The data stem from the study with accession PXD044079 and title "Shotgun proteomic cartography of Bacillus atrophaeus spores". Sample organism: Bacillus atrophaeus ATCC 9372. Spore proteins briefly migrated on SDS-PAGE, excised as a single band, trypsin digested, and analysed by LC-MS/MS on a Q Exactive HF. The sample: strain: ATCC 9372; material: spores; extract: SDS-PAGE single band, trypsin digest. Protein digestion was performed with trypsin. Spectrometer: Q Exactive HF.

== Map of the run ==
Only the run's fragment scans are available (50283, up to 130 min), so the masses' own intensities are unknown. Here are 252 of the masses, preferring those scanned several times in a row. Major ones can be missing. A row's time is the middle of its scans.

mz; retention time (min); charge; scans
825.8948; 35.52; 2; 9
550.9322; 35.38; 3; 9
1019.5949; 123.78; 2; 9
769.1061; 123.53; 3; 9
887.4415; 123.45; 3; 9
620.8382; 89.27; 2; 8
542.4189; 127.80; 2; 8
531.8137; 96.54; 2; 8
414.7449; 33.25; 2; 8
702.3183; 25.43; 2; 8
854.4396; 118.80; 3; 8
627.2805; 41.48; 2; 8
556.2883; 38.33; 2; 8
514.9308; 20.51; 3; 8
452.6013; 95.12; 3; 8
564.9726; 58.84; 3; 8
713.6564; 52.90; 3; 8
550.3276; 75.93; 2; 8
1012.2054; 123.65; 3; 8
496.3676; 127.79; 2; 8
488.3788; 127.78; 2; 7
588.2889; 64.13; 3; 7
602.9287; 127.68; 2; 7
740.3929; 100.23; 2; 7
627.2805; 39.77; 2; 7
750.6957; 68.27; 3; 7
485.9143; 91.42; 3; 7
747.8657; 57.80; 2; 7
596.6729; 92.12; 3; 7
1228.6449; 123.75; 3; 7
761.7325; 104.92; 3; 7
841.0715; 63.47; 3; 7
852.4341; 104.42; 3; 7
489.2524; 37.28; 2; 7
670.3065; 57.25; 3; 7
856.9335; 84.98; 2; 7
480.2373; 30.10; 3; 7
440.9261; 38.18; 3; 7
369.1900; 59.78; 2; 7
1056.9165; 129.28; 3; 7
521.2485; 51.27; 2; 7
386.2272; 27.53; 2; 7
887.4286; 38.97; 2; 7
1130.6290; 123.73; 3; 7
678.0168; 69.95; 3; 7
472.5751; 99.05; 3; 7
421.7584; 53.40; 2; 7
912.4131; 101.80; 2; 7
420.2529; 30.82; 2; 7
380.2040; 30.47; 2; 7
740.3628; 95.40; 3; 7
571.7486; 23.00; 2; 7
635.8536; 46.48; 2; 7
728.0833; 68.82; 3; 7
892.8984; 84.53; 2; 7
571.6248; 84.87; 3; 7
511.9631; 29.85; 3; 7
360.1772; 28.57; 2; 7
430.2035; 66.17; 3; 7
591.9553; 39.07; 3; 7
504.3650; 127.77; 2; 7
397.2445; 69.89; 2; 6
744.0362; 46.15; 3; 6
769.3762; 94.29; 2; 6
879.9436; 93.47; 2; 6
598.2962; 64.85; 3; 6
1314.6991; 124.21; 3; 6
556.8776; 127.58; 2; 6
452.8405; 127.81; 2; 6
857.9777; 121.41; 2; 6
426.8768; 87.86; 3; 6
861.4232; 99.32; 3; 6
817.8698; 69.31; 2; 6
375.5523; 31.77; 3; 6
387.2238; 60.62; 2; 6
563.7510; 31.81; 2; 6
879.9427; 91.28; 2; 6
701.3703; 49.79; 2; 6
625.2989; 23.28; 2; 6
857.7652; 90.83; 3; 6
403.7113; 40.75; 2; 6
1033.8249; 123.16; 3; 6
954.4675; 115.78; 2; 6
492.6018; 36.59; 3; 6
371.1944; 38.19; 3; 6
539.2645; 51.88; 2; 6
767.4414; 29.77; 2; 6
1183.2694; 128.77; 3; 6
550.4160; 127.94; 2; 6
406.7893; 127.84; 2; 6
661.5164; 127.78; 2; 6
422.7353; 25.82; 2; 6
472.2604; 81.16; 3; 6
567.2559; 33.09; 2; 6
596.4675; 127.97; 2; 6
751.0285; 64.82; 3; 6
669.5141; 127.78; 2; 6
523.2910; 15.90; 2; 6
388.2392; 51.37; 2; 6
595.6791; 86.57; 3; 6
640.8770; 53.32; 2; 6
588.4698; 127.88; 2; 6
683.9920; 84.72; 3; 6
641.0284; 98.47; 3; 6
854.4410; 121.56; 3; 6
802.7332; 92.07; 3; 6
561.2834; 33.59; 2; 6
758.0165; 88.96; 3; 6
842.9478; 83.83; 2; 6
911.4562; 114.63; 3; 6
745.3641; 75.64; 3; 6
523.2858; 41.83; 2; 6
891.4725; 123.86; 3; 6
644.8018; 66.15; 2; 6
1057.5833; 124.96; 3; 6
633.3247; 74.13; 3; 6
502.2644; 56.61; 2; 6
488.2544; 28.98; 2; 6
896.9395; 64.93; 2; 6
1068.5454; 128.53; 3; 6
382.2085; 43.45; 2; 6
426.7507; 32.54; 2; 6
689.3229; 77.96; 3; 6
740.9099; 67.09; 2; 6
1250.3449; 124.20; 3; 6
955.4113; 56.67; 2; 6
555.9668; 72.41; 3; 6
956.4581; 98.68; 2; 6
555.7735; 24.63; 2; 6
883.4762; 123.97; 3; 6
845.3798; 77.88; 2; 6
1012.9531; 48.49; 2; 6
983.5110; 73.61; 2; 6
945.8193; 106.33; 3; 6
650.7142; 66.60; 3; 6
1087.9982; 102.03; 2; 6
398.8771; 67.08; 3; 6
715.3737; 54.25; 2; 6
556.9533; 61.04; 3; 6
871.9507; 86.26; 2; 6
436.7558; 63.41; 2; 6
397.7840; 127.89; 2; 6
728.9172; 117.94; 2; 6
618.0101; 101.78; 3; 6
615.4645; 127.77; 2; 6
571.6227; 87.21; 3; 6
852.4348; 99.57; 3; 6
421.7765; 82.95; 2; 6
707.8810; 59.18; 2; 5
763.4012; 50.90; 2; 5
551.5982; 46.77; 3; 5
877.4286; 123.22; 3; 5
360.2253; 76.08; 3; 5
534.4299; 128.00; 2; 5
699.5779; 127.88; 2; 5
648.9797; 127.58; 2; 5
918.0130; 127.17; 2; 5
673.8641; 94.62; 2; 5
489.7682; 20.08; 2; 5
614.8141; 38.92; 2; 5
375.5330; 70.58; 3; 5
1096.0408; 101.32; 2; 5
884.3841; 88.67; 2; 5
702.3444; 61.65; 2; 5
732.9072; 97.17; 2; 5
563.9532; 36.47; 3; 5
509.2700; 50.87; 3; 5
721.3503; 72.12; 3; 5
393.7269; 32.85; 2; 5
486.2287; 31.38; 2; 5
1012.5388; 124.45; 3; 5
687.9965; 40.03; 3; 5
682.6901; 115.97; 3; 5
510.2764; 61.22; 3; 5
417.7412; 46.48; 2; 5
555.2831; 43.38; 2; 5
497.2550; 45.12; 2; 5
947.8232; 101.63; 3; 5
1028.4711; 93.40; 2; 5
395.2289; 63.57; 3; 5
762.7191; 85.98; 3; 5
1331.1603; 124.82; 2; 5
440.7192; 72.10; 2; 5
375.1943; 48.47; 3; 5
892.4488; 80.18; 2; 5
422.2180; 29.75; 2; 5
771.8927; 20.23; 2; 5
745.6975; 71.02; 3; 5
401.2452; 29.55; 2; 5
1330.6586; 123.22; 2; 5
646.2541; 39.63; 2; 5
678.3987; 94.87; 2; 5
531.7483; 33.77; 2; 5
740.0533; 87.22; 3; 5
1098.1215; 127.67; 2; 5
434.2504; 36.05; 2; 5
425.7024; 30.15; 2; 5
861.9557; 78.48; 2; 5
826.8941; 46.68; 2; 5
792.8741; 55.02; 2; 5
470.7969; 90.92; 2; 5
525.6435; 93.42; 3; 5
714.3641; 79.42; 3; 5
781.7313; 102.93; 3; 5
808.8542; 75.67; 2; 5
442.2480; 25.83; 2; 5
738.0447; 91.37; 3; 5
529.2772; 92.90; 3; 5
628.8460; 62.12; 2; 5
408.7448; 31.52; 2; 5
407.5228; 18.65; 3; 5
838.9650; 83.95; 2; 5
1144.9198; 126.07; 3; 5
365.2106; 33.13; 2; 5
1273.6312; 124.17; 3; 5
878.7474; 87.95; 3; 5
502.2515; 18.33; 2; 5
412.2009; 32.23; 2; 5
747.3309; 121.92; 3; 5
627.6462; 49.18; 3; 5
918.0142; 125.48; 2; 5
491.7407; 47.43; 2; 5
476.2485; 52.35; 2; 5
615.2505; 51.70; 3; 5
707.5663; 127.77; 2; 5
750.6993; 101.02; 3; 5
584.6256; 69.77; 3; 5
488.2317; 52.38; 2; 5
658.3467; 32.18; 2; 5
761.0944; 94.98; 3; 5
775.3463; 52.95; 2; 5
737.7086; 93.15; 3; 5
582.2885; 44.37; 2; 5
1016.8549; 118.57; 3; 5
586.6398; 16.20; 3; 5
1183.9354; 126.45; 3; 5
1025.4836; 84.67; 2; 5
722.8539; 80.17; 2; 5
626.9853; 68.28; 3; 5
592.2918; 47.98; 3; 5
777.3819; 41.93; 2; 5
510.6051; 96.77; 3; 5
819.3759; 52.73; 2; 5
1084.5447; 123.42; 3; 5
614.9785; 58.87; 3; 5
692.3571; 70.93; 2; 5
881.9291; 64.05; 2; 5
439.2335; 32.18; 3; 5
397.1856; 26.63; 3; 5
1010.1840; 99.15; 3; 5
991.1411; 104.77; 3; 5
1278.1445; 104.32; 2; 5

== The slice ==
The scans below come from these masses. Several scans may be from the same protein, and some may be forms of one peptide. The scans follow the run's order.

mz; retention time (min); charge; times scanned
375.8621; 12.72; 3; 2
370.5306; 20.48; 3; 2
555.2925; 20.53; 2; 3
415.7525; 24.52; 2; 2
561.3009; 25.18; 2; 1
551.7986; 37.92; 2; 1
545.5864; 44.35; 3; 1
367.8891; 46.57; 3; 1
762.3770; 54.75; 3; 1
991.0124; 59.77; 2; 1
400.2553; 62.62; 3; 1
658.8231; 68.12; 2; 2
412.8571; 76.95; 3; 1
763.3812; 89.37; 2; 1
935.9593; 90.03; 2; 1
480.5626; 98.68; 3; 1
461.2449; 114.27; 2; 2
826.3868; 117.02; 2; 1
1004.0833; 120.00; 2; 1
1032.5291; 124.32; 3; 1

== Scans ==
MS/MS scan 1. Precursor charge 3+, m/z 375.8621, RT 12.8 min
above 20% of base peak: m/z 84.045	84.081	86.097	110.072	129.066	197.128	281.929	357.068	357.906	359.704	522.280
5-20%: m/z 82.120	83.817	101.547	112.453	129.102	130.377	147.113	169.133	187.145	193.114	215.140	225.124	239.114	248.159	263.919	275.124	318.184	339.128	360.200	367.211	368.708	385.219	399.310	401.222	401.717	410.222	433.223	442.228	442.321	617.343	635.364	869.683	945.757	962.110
Identified fragments: 147.113 y1, 248.159 y2, 385.219 y3, 193.114 y3(2+), 522.280 y4, 635.364 y5, 318.184 y5(2+), 368.708 y6(2+), 442.228 y7(2+), 129.102 y1-18, 367.211 y3-18, 359.704 y6-18(2+), 360.200 y6-17(2+), 433.223 y7-18(2+), 225.124 b2-18, 215.140 a2, 84.045 immonium E-18, 84.081 immonium K-17, 86.097 immonium L/I, 110.072 immonium H
Sequence: EIM[Oxidation]TLHHTK (99%)

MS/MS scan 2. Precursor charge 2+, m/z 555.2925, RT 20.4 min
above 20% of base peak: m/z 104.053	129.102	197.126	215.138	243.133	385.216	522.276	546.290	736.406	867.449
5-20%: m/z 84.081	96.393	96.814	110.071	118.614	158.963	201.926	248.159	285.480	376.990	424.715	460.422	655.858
Compared with scan 1, this peptide measures about 15.99 Da lighter. Shared peaks include that scan's y2, y3 and y4.
Identified fragments: 248.159 y2, 385.216 y3, 522.276 y4, 736.406 y6, 867.449 y7, 243.133 b2, 129.102 y1-18, 215.138 a2, 84.081 immonium K-17, 104.053 immonium M, 110.071 immonium H
Sequence: EIMTLHHTK (99%)

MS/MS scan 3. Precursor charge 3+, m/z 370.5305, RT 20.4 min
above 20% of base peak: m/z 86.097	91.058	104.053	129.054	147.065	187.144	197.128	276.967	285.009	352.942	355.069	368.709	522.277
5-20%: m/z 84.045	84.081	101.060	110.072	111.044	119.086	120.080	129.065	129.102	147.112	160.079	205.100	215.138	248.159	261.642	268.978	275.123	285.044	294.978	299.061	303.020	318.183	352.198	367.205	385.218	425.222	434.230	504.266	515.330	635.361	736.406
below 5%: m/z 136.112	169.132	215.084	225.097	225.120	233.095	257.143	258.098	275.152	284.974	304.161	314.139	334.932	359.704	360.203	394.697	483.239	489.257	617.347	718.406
Same neutral mass as scan 2, at another charge and at about the same time. Recurring here: that scan's y2, y3, y4 and y6.
Identified fragments: 147.112 y1, 248.159 y2, 385.218 y3, 522.277 y4, 261.642 y4(2+), 635.361 y5, 318.183 y5(2+), 736.406 y6, 368.709 y6(2+), 434.230 y7(2+), 129.102 y1-18, 367.205 y3-18, 504.266 y4-18, 617.347 y5-18, 718.406 y6-18, 359.704 y6-18(2+), 425.222 y7-18(2+), 225.120 b2-18, 215.138 a2, 352.198 int(TLH), 483.239 int(MTLH), 489.257 int(TLHH), 84.045 immonium E-18, 84.081 immonium K-17, 86.097 immonium L/I, 104.053 immonium M, 110.072 immonium H
Sequence: EIMTLHHTK (99%)

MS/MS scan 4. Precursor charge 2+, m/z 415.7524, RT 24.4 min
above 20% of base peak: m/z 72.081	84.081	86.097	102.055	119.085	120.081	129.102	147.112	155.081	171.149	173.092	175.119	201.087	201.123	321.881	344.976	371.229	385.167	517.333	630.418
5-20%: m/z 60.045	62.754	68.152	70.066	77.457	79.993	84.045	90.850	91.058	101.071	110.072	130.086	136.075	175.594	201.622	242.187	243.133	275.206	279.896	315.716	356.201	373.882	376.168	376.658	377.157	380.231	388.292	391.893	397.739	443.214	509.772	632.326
Identified fragments: 147.112 y1, 275.206 y2, 388.292 y3, 517.333 y4, 630.418 y5, 315.716 y5(2+), 380.231 y6(2+), 201.087 b2, 443.214 b4, 129.102 y1-18, 130.086 y1-17, 371.229 y6-18(2+), 173.092 a2, 84.045 immonium E-18, 84.081 immonium K-17, 86.097 immonium L/I, 102.055 immonium E
Sequence: AELELKK (99%)

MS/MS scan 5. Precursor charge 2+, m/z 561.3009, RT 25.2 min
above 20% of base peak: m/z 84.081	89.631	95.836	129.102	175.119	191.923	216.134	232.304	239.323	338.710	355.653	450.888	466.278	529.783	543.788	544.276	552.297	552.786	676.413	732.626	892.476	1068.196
Identified fragments: 175.119 y1, 466.278 y3, 676.413 y5, 338.710 y5(2+), 552.297 prec-18(2+), 552.786 prec-17(2+), 84.081 immonium K-17
Sequence: QTTDPIYKR (98%)

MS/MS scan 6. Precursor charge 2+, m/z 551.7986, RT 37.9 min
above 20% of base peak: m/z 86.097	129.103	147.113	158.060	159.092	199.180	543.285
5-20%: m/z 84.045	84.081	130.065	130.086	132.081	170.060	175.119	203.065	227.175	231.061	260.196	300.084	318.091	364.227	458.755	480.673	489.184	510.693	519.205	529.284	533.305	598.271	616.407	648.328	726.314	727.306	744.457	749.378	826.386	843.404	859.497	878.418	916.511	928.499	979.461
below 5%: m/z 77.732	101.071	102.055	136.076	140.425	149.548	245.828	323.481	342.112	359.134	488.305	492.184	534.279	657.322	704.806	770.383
Identified fragments: 147.113 y1, 260.196 y2, 488.305 y4, 616.407 y5, 744.457 y6, 859.497 y7, 916.511 y8, 458.755 y8(2+), 359.134 b3, 843.404 b7, 129.103 y1-18, 130.086 y1-17, 364.227 y6-17(2+), 598.271 b5-17, 726.314 b6-18, 727.306 b6-17, 826.386 b7-17, 543.285 prec-17(2+), 84.045 immonium E-18, 84.081 immonium K-17, 86.097 immonium L/I, 101.071 immonium Q, 102.055 immonium E, 159.092 immonium W
Sequence: WGDQKEVLK (99%)

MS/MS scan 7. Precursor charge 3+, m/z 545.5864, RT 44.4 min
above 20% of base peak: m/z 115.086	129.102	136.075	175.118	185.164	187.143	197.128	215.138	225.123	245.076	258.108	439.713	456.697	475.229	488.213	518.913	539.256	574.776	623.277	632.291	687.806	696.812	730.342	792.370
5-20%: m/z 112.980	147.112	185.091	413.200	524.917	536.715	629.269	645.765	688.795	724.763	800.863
Identified fragments: 175.118 y1, 439.713 y7(2+), 475.229 y8(2+), 539.256 y9(2+), 574.776 y10(2+), 632.291 y11(2+), 696.812 y12(2+), 730.342 y6-17, 687.806 y12-18(2+), 225.123 b2-18, 215.138 a2, 245.076 int(ED)
Sequence: ELEDAQAMTEGERR (99%)

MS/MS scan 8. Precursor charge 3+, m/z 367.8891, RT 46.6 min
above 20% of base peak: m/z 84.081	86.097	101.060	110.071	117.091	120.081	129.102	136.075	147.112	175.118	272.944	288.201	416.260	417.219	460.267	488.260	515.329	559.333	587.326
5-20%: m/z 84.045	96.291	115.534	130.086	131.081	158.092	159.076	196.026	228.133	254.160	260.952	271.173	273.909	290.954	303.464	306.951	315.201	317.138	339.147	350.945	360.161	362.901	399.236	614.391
Identified fragments: 175.118 y1, 288.201 y2, 416.260 y3, 515.329 y4, 614.391 y5, 254.160 b2, 417.219 b3, 488.260 b4, 587.326 b5, 158.092 y1-17, 271.173 y2-17, 399.236 y3-17, 460.267 a4, 559.333 a5, 228.133 int(VQ), 84.045 immonium Q-17, 86.097 immonium L/I, 136.075 immonium Y
Sequence: RPYAVVQLR (99%)

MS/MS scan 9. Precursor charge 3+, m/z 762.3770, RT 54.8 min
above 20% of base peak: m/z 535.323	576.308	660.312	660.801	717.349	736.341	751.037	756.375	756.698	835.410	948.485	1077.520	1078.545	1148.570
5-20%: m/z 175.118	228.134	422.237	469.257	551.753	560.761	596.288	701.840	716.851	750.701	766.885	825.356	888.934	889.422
Identified fragments: 175.118 y1, 576.308 y5, 736.341 y6, 835.410 y7, 948.485 y8, 1077.520 y9, 1148.570 y10, 888.934 y15(2+), 560.761 b10-17(2+), 596.288 b11-17(2+), 660.312 b12-18(2+), 660.801 b12-17(2+), 716.851 b13-18(2+), 717.349 b13-17(2+), 766.885 b14-17(2+), 756.375 prec-18(3+), 756.698 prec-17(3+)
Sequence: QTAAHHTDKFAELVC[Carbamidomethyl]SNSLR (90%)

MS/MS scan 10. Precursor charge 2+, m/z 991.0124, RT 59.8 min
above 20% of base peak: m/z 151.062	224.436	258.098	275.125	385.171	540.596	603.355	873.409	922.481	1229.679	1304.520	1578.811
Identified fragments: 1229.679 y11, 1578.811 y14, 922.481 y16(2+), 275.125 b2, 385.171 b3-18
Sequence: HHQSYVDGLNKAELELK (90%)

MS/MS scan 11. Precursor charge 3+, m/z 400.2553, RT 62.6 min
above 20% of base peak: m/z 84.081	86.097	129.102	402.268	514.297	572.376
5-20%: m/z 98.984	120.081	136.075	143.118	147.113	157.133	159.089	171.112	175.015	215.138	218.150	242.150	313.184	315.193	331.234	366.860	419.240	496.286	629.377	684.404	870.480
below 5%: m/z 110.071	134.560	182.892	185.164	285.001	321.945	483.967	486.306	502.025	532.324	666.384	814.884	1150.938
Identified fragments: 147.113 y1, 218.150 y2, 331.234 y3, 402.268 y4, 572.376 y6, 514.297 b6, 684.404 b8, 129.102 y1-18, 496.286 b6-18, 486.306 a6, 143.118 int(LG-28), 171.112 int(LG), 242.150 int(GLA), 84.081 immonium K-17, 86.097 immonium L/I
Sequence: KLGGTGLGLAIAK (99%)

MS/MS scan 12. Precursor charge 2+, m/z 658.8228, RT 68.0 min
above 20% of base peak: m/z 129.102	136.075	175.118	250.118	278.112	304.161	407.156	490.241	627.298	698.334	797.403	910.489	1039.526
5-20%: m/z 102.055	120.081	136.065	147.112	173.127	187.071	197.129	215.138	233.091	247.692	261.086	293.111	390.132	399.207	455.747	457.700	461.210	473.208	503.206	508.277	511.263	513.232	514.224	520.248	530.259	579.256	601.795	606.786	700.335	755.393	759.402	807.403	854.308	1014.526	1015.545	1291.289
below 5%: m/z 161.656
Identified fragments: 175.118 y1, 304.161 y2, 490.241 y3, 627.298 y4, 698.334 y5, 797.403 y6, 399.207 y6(2+), 910.489 y7, 455.747 y7(2+), 1039.526 y8, 601.795 y9(2+), 278.112 b2, 407.156 b3, 473.208 y3-17, 511.263 y8-18(2+), 261.086 b2-17, 390.132 b3-17, 503.206 b4-17, 250.118 a2, 293.111 int(YE), 102.055 immonium E, 136.075 immonium Y
Sequence: NYELVAHWER (99%)

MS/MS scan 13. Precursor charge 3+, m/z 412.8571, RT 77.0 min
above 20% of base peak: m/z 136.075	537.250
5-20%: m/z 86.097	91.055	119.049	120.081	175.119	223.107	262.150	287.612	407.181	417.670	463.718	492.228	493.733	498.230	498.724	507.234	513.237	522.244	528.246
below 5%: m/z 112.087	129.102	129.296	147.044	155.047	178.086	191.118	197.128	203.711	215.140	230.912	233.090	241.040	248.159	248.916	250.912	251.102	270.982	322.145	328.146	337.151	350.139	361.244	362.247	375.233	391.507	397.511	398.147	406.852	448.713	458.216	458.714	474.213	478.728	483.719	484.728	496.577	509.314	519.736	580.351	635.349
Identified fragments: 175.119 y1, 262.150 y2, 375.233 y3, 635.349 y5, 458.216 y7(2+), 493.733 y8(2+), 537.250 y9(2+), 251.102 b2, 484.728 y8-18(2+), 528.246 y9-18(2+), 233.090 b2-18, 223.107 a2, 406.852 prec-18(3+), 407.181 prec-17(3+), 86.097 immonium L/I, 112.087 immonium R-17, 136.075 immonium Y
Sequence: YSALEPYISR with a calcium ion in place of two protons (+37.947 Da); the site is not settled (90%)

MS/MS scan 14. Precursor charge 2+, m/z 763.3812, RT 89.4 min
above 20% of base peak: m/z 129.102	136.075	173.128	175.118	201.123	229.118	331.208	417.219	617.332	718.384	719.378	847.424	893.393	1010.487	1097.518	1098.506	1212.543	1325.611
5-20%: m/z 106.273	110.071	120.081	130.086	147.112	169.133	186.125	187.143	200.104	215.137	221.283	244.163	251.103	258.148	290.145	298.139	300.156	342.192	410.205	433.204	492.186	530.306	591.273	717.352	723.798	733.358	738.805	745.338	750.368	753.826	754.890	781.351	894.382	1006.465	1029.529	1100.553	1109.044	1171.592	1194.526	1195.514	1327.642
Identified fragments: 175.118 y1, 417.219 y3, 530.306 y4, 617.332 y5, 718.384 y6, 847.424 y7, 1010.487 y8, 1097.518 y9, 1212.543 y10, 201.123 b2, 1194.526 y10-18, 1195.514 y10-17, 173.128 a2, 229.118 int(ID), 251.103 int(SY), 136.075 immonium Y
Sequence: SLIDSYETSLNQR (99%)

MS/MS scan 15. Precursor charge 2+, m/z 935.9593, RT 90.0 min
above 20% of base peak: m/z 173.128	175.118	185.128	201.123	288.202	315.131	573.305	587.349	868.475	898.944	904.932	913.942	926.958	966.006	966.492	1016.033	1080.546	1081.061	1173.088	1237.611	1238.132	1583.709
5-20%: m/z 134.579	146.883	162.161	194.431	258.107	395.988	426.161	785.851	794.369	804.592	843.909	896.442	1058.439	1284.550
Identified fragments: no assignments
Sequence: unknown

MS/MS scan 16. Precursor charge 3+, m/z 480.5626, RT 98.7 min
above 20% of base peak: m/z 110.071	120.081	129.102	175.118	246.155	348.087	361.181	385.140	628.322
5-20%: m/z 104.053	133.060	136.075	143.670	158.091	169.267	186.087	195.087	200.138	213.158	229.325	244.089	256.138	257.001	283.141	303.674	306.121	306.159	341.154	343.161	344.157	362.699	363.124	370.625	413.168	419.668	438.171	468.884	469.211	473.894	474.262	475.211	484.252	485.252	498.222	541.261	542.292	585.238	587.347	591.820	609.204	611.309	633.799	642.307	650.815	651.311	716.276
Identified fragments: no assignments
Sequence: not identified

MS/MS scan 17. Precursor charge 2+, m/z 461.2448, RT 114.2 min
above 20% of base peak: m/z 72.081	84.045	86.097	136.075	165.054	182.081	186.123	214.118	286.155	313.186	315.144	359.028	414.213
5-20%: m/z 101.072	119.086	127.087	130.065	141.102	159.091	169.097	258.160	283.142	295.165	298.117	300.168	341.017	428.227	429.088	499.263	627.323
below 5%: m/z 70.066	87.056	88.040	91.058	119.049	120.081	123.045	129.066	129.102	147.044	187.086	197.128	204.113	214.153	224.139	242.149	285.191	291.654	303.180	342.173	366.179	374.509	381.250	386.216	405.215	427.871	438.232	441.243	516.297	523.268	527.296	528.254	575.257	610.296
Identified fragments: 182.081 y1, 295.165 y2, 214.118 b2, 313.186 b3, 499.263 b4, 627.323 b5, 405.215 y3-18, 610.296 b5-17, 87.056 a1, 186.123 a2, 285.191 a3, 214.153 int(QL-28), 242.149 int(QL), 258.160 int(VW-28), 286.155 int(VW), 315.144 int(WQ), 414.213 int(VWQ), 428.227 int(WQL), 527.296 int(VWQL), 72.081 immonium V, 84.045 immonium Q-17, 86.097 immonium L/I, 101.072 immonium Q, 136.075 immonium Y, 159.091 immonium W
Sequence: NVVWQLY (99%)

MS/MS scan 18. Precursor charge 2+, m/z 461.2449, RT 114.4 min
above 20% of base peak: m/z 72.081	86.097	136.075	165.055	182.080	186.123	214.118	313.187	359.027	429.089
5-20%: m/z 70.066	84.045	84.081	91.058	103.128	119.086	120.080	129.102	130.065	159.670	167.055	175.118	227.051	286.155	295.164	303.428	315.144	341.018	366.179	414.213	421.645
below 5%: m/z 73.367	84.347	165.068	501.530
Same precursor as scan 17 and at about the same time. The peaks in common include that scan's b2, b3, y1 and y2.
Identified fragments: 182.080 y1, 295.164 y2, 214.118 b2, 313.187 b3, 186.123 a2, 286.155 int(VW), 315.144 int(WQ), 414.213 int(VWQ), 72.081 immonium V, 84.045 immonium Q-17, 86.097 immonium L/I, 136.075 immonium Y
Sequence: NVVWQLY (98%)

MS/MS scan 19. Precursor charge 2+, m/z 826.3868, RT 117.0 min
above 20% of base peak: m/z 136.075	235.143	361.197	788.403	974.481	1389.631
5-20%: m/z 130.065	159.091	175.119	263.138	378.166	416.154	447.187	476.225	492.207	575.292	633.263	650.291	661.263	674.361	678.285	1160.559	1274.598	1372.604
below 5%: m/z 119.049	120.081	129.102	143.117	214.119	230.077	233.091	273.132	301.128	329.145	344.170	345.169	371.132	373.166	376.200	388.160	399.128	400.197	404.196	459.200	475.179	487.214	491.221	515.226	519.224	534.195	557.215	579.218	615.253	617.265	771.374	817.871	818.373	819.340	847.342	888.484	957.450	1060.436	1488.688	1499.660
Identified fragments: 175.119 y1, 361.197 y2, 476.225 y3, 575.292 y4, 674.361 y5, 788.403 y6, 974.481 y7, 1160.559 y8, 1274.598 y9, 1389.631 y10, 1488.688 y11, 263.138 b2, 378.166 b3, 492.207 b4, 678.285 b5, 344.170 y2-17, 459.200 y3-17, 771.374 y6-17, 957.450 y7-17, 1372.604 y10-17, 475.179 b4-17, 661.263 b5-17, 847.342 b6-17, 235.143 a2, 650.291 a5, 817.871 prec-17(2+), 214.119 int(NV), 230.077 int(DN), 273.132 int(NW-28), 301.128 int(NW), 329.145 int(VDN), 345.169 int(WW-28), 373.166 int(WW), 400.197 int(WNV), 416.154 int(DNW), 515.226 int(VDNW), 136.075 immonium Y, 159.091 immonium W, 818.373 prec-17(2+)+i
Sequence: YVDNWWNVVDWR (99%)

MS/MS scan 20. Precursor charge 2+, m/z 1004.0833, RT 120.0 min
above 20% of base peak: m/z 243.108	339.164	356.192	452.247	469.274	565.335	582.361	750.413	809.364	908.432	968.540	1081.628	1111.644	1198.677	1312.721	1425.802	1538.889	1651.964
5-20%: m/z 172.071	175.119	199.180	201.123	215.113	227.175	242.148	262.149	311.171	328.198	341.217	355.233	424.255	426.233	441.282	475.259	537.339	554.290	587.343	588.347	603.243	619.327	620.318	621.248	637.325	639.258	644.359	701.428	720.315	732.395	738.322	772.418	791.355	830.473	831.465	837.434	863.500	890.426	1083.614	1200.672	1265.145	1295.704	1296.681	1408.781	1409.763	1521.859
Identified fragments: 175.119 y1, 262.149 y2, 475.259 y4, 588.347 y5, 701.428 y6, 830.473 y7, 1111.644 y10, 1198.677 y11, 1312.721 y12, 1425.802 y13, 1538.889 y14, 1651.964 y15, 172.071 b2, 243.108 b3, 356.192 b4, 469.274 b5, 582.361 b6, 1295.704 y12-17, 1408.781 y13-17, 1521.859 y14-17, 339.164 b4-17, 452.247 b5-17, 565.335 b6-17, 215.113 a3, 328.198 a4, 441.282 a5, 199.180 int(II-28), 227.175 int(II), 242.148 int(GAI), 341.217 int(LLN), 355.233 int(GAII)
Sequence: NGAIILLNSPALELLNVSR (99%)

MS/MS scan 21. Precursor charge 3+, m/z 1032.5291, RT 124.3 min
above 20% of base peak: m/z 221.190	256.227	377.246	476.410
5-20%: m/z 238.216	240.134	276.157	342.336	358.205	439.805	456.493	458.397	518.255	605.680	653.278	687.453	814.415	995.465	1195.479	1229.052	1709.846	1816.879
Identified fragments: no assignments
Sequence: none found

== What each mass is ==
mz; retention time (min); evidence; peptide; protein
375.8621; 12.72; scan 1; EIM[Oxidation]TLHHTK; superoxide dismutase (A0ABM5LXD3)
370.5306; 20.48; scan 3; EIMTLHHTK; superoxide dismutase (A0ABM5LXD3)
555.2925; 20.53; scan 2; EIMTLHHTK; superoxide dismutase (A0ABM5LXD3)
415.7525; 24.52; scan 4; AELELKK; superoxide dismutase (A0ABM5LXD3)
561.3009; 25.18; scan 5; QTTDPIYKR; histidine kinase (A0ABN3ZF03)
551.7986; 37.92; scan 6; WGDQKEVLK; trmFO
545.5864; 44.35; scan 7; ELEDAQAMTEGERR; histidine kinase (A0ABN3ZF03)
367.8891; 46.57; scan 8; RPYAVVQLR; trmFO
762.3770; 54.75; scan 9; QTAAHHTDKFAELVC[Carbamidomethyl]SNSLR; trmFO
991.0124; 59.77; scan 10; HHQSYVDGLNKAELELK; superoxide dismutase (A0ABM5LXD3)
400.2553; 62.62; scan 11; KLGGTGLGLAIAK; histidine kinase (A0ABN3ZF03)
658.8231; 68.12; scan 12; NYELVAHWER; superoxide dismutase (A0ABM5LXD3)
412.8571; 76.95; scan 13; YSALEPYISR + a calcium ion in place of two protons (+37.947 Da) (site open); superoxide dismutase (A0ABM5LXD3)
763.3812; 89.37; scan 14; SLIDSYETSLNQR; histidine kinase (A0ABN3ZF03)
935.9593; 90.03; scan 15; unknown; -
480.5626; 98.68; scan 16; unknown; -
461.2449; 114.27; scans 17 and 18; NVVWQLY; superoxide dismutase (A0ABM5LXD3)
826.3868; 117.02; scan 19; YVDNWWNVVDWR; superoxide dismutase (A0ABM5LXD3)
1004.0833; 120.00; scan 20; NGAIILLNSPALELLNVSR; histidine kinase (A0ABN3ZF03)
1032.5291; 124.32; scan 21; unknown; -

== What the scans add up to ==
- Scans 1, 2, 3, 4, 10, 12, 13, 17, 18 and 19: 7 peptides of superoxide dismutase (BATR1942_08335, A0ABM5LXD3). These scans cover residues 89-125, 131-140, 253-264 and 275-281 of its 281 residues.
- Scans 5, 7, 11, 14 and 20: 5 peptides of histidine kinase (BATR1942_18290, A0ABN3ZF03). These scans cover residues 40-52, 117-125, 250-263, 282-300 and 560-572 of its 611 residues.
- Scans 6, 8 and 9: 3 peptides of Methylenetetrahydrofolate--tRNA-(uracil-5-)-methyltransferase TrmFO (trmFO, A0ABN3Z854). These scans cover residues 39-58, 258-266 and 286-294 of its 435 residues.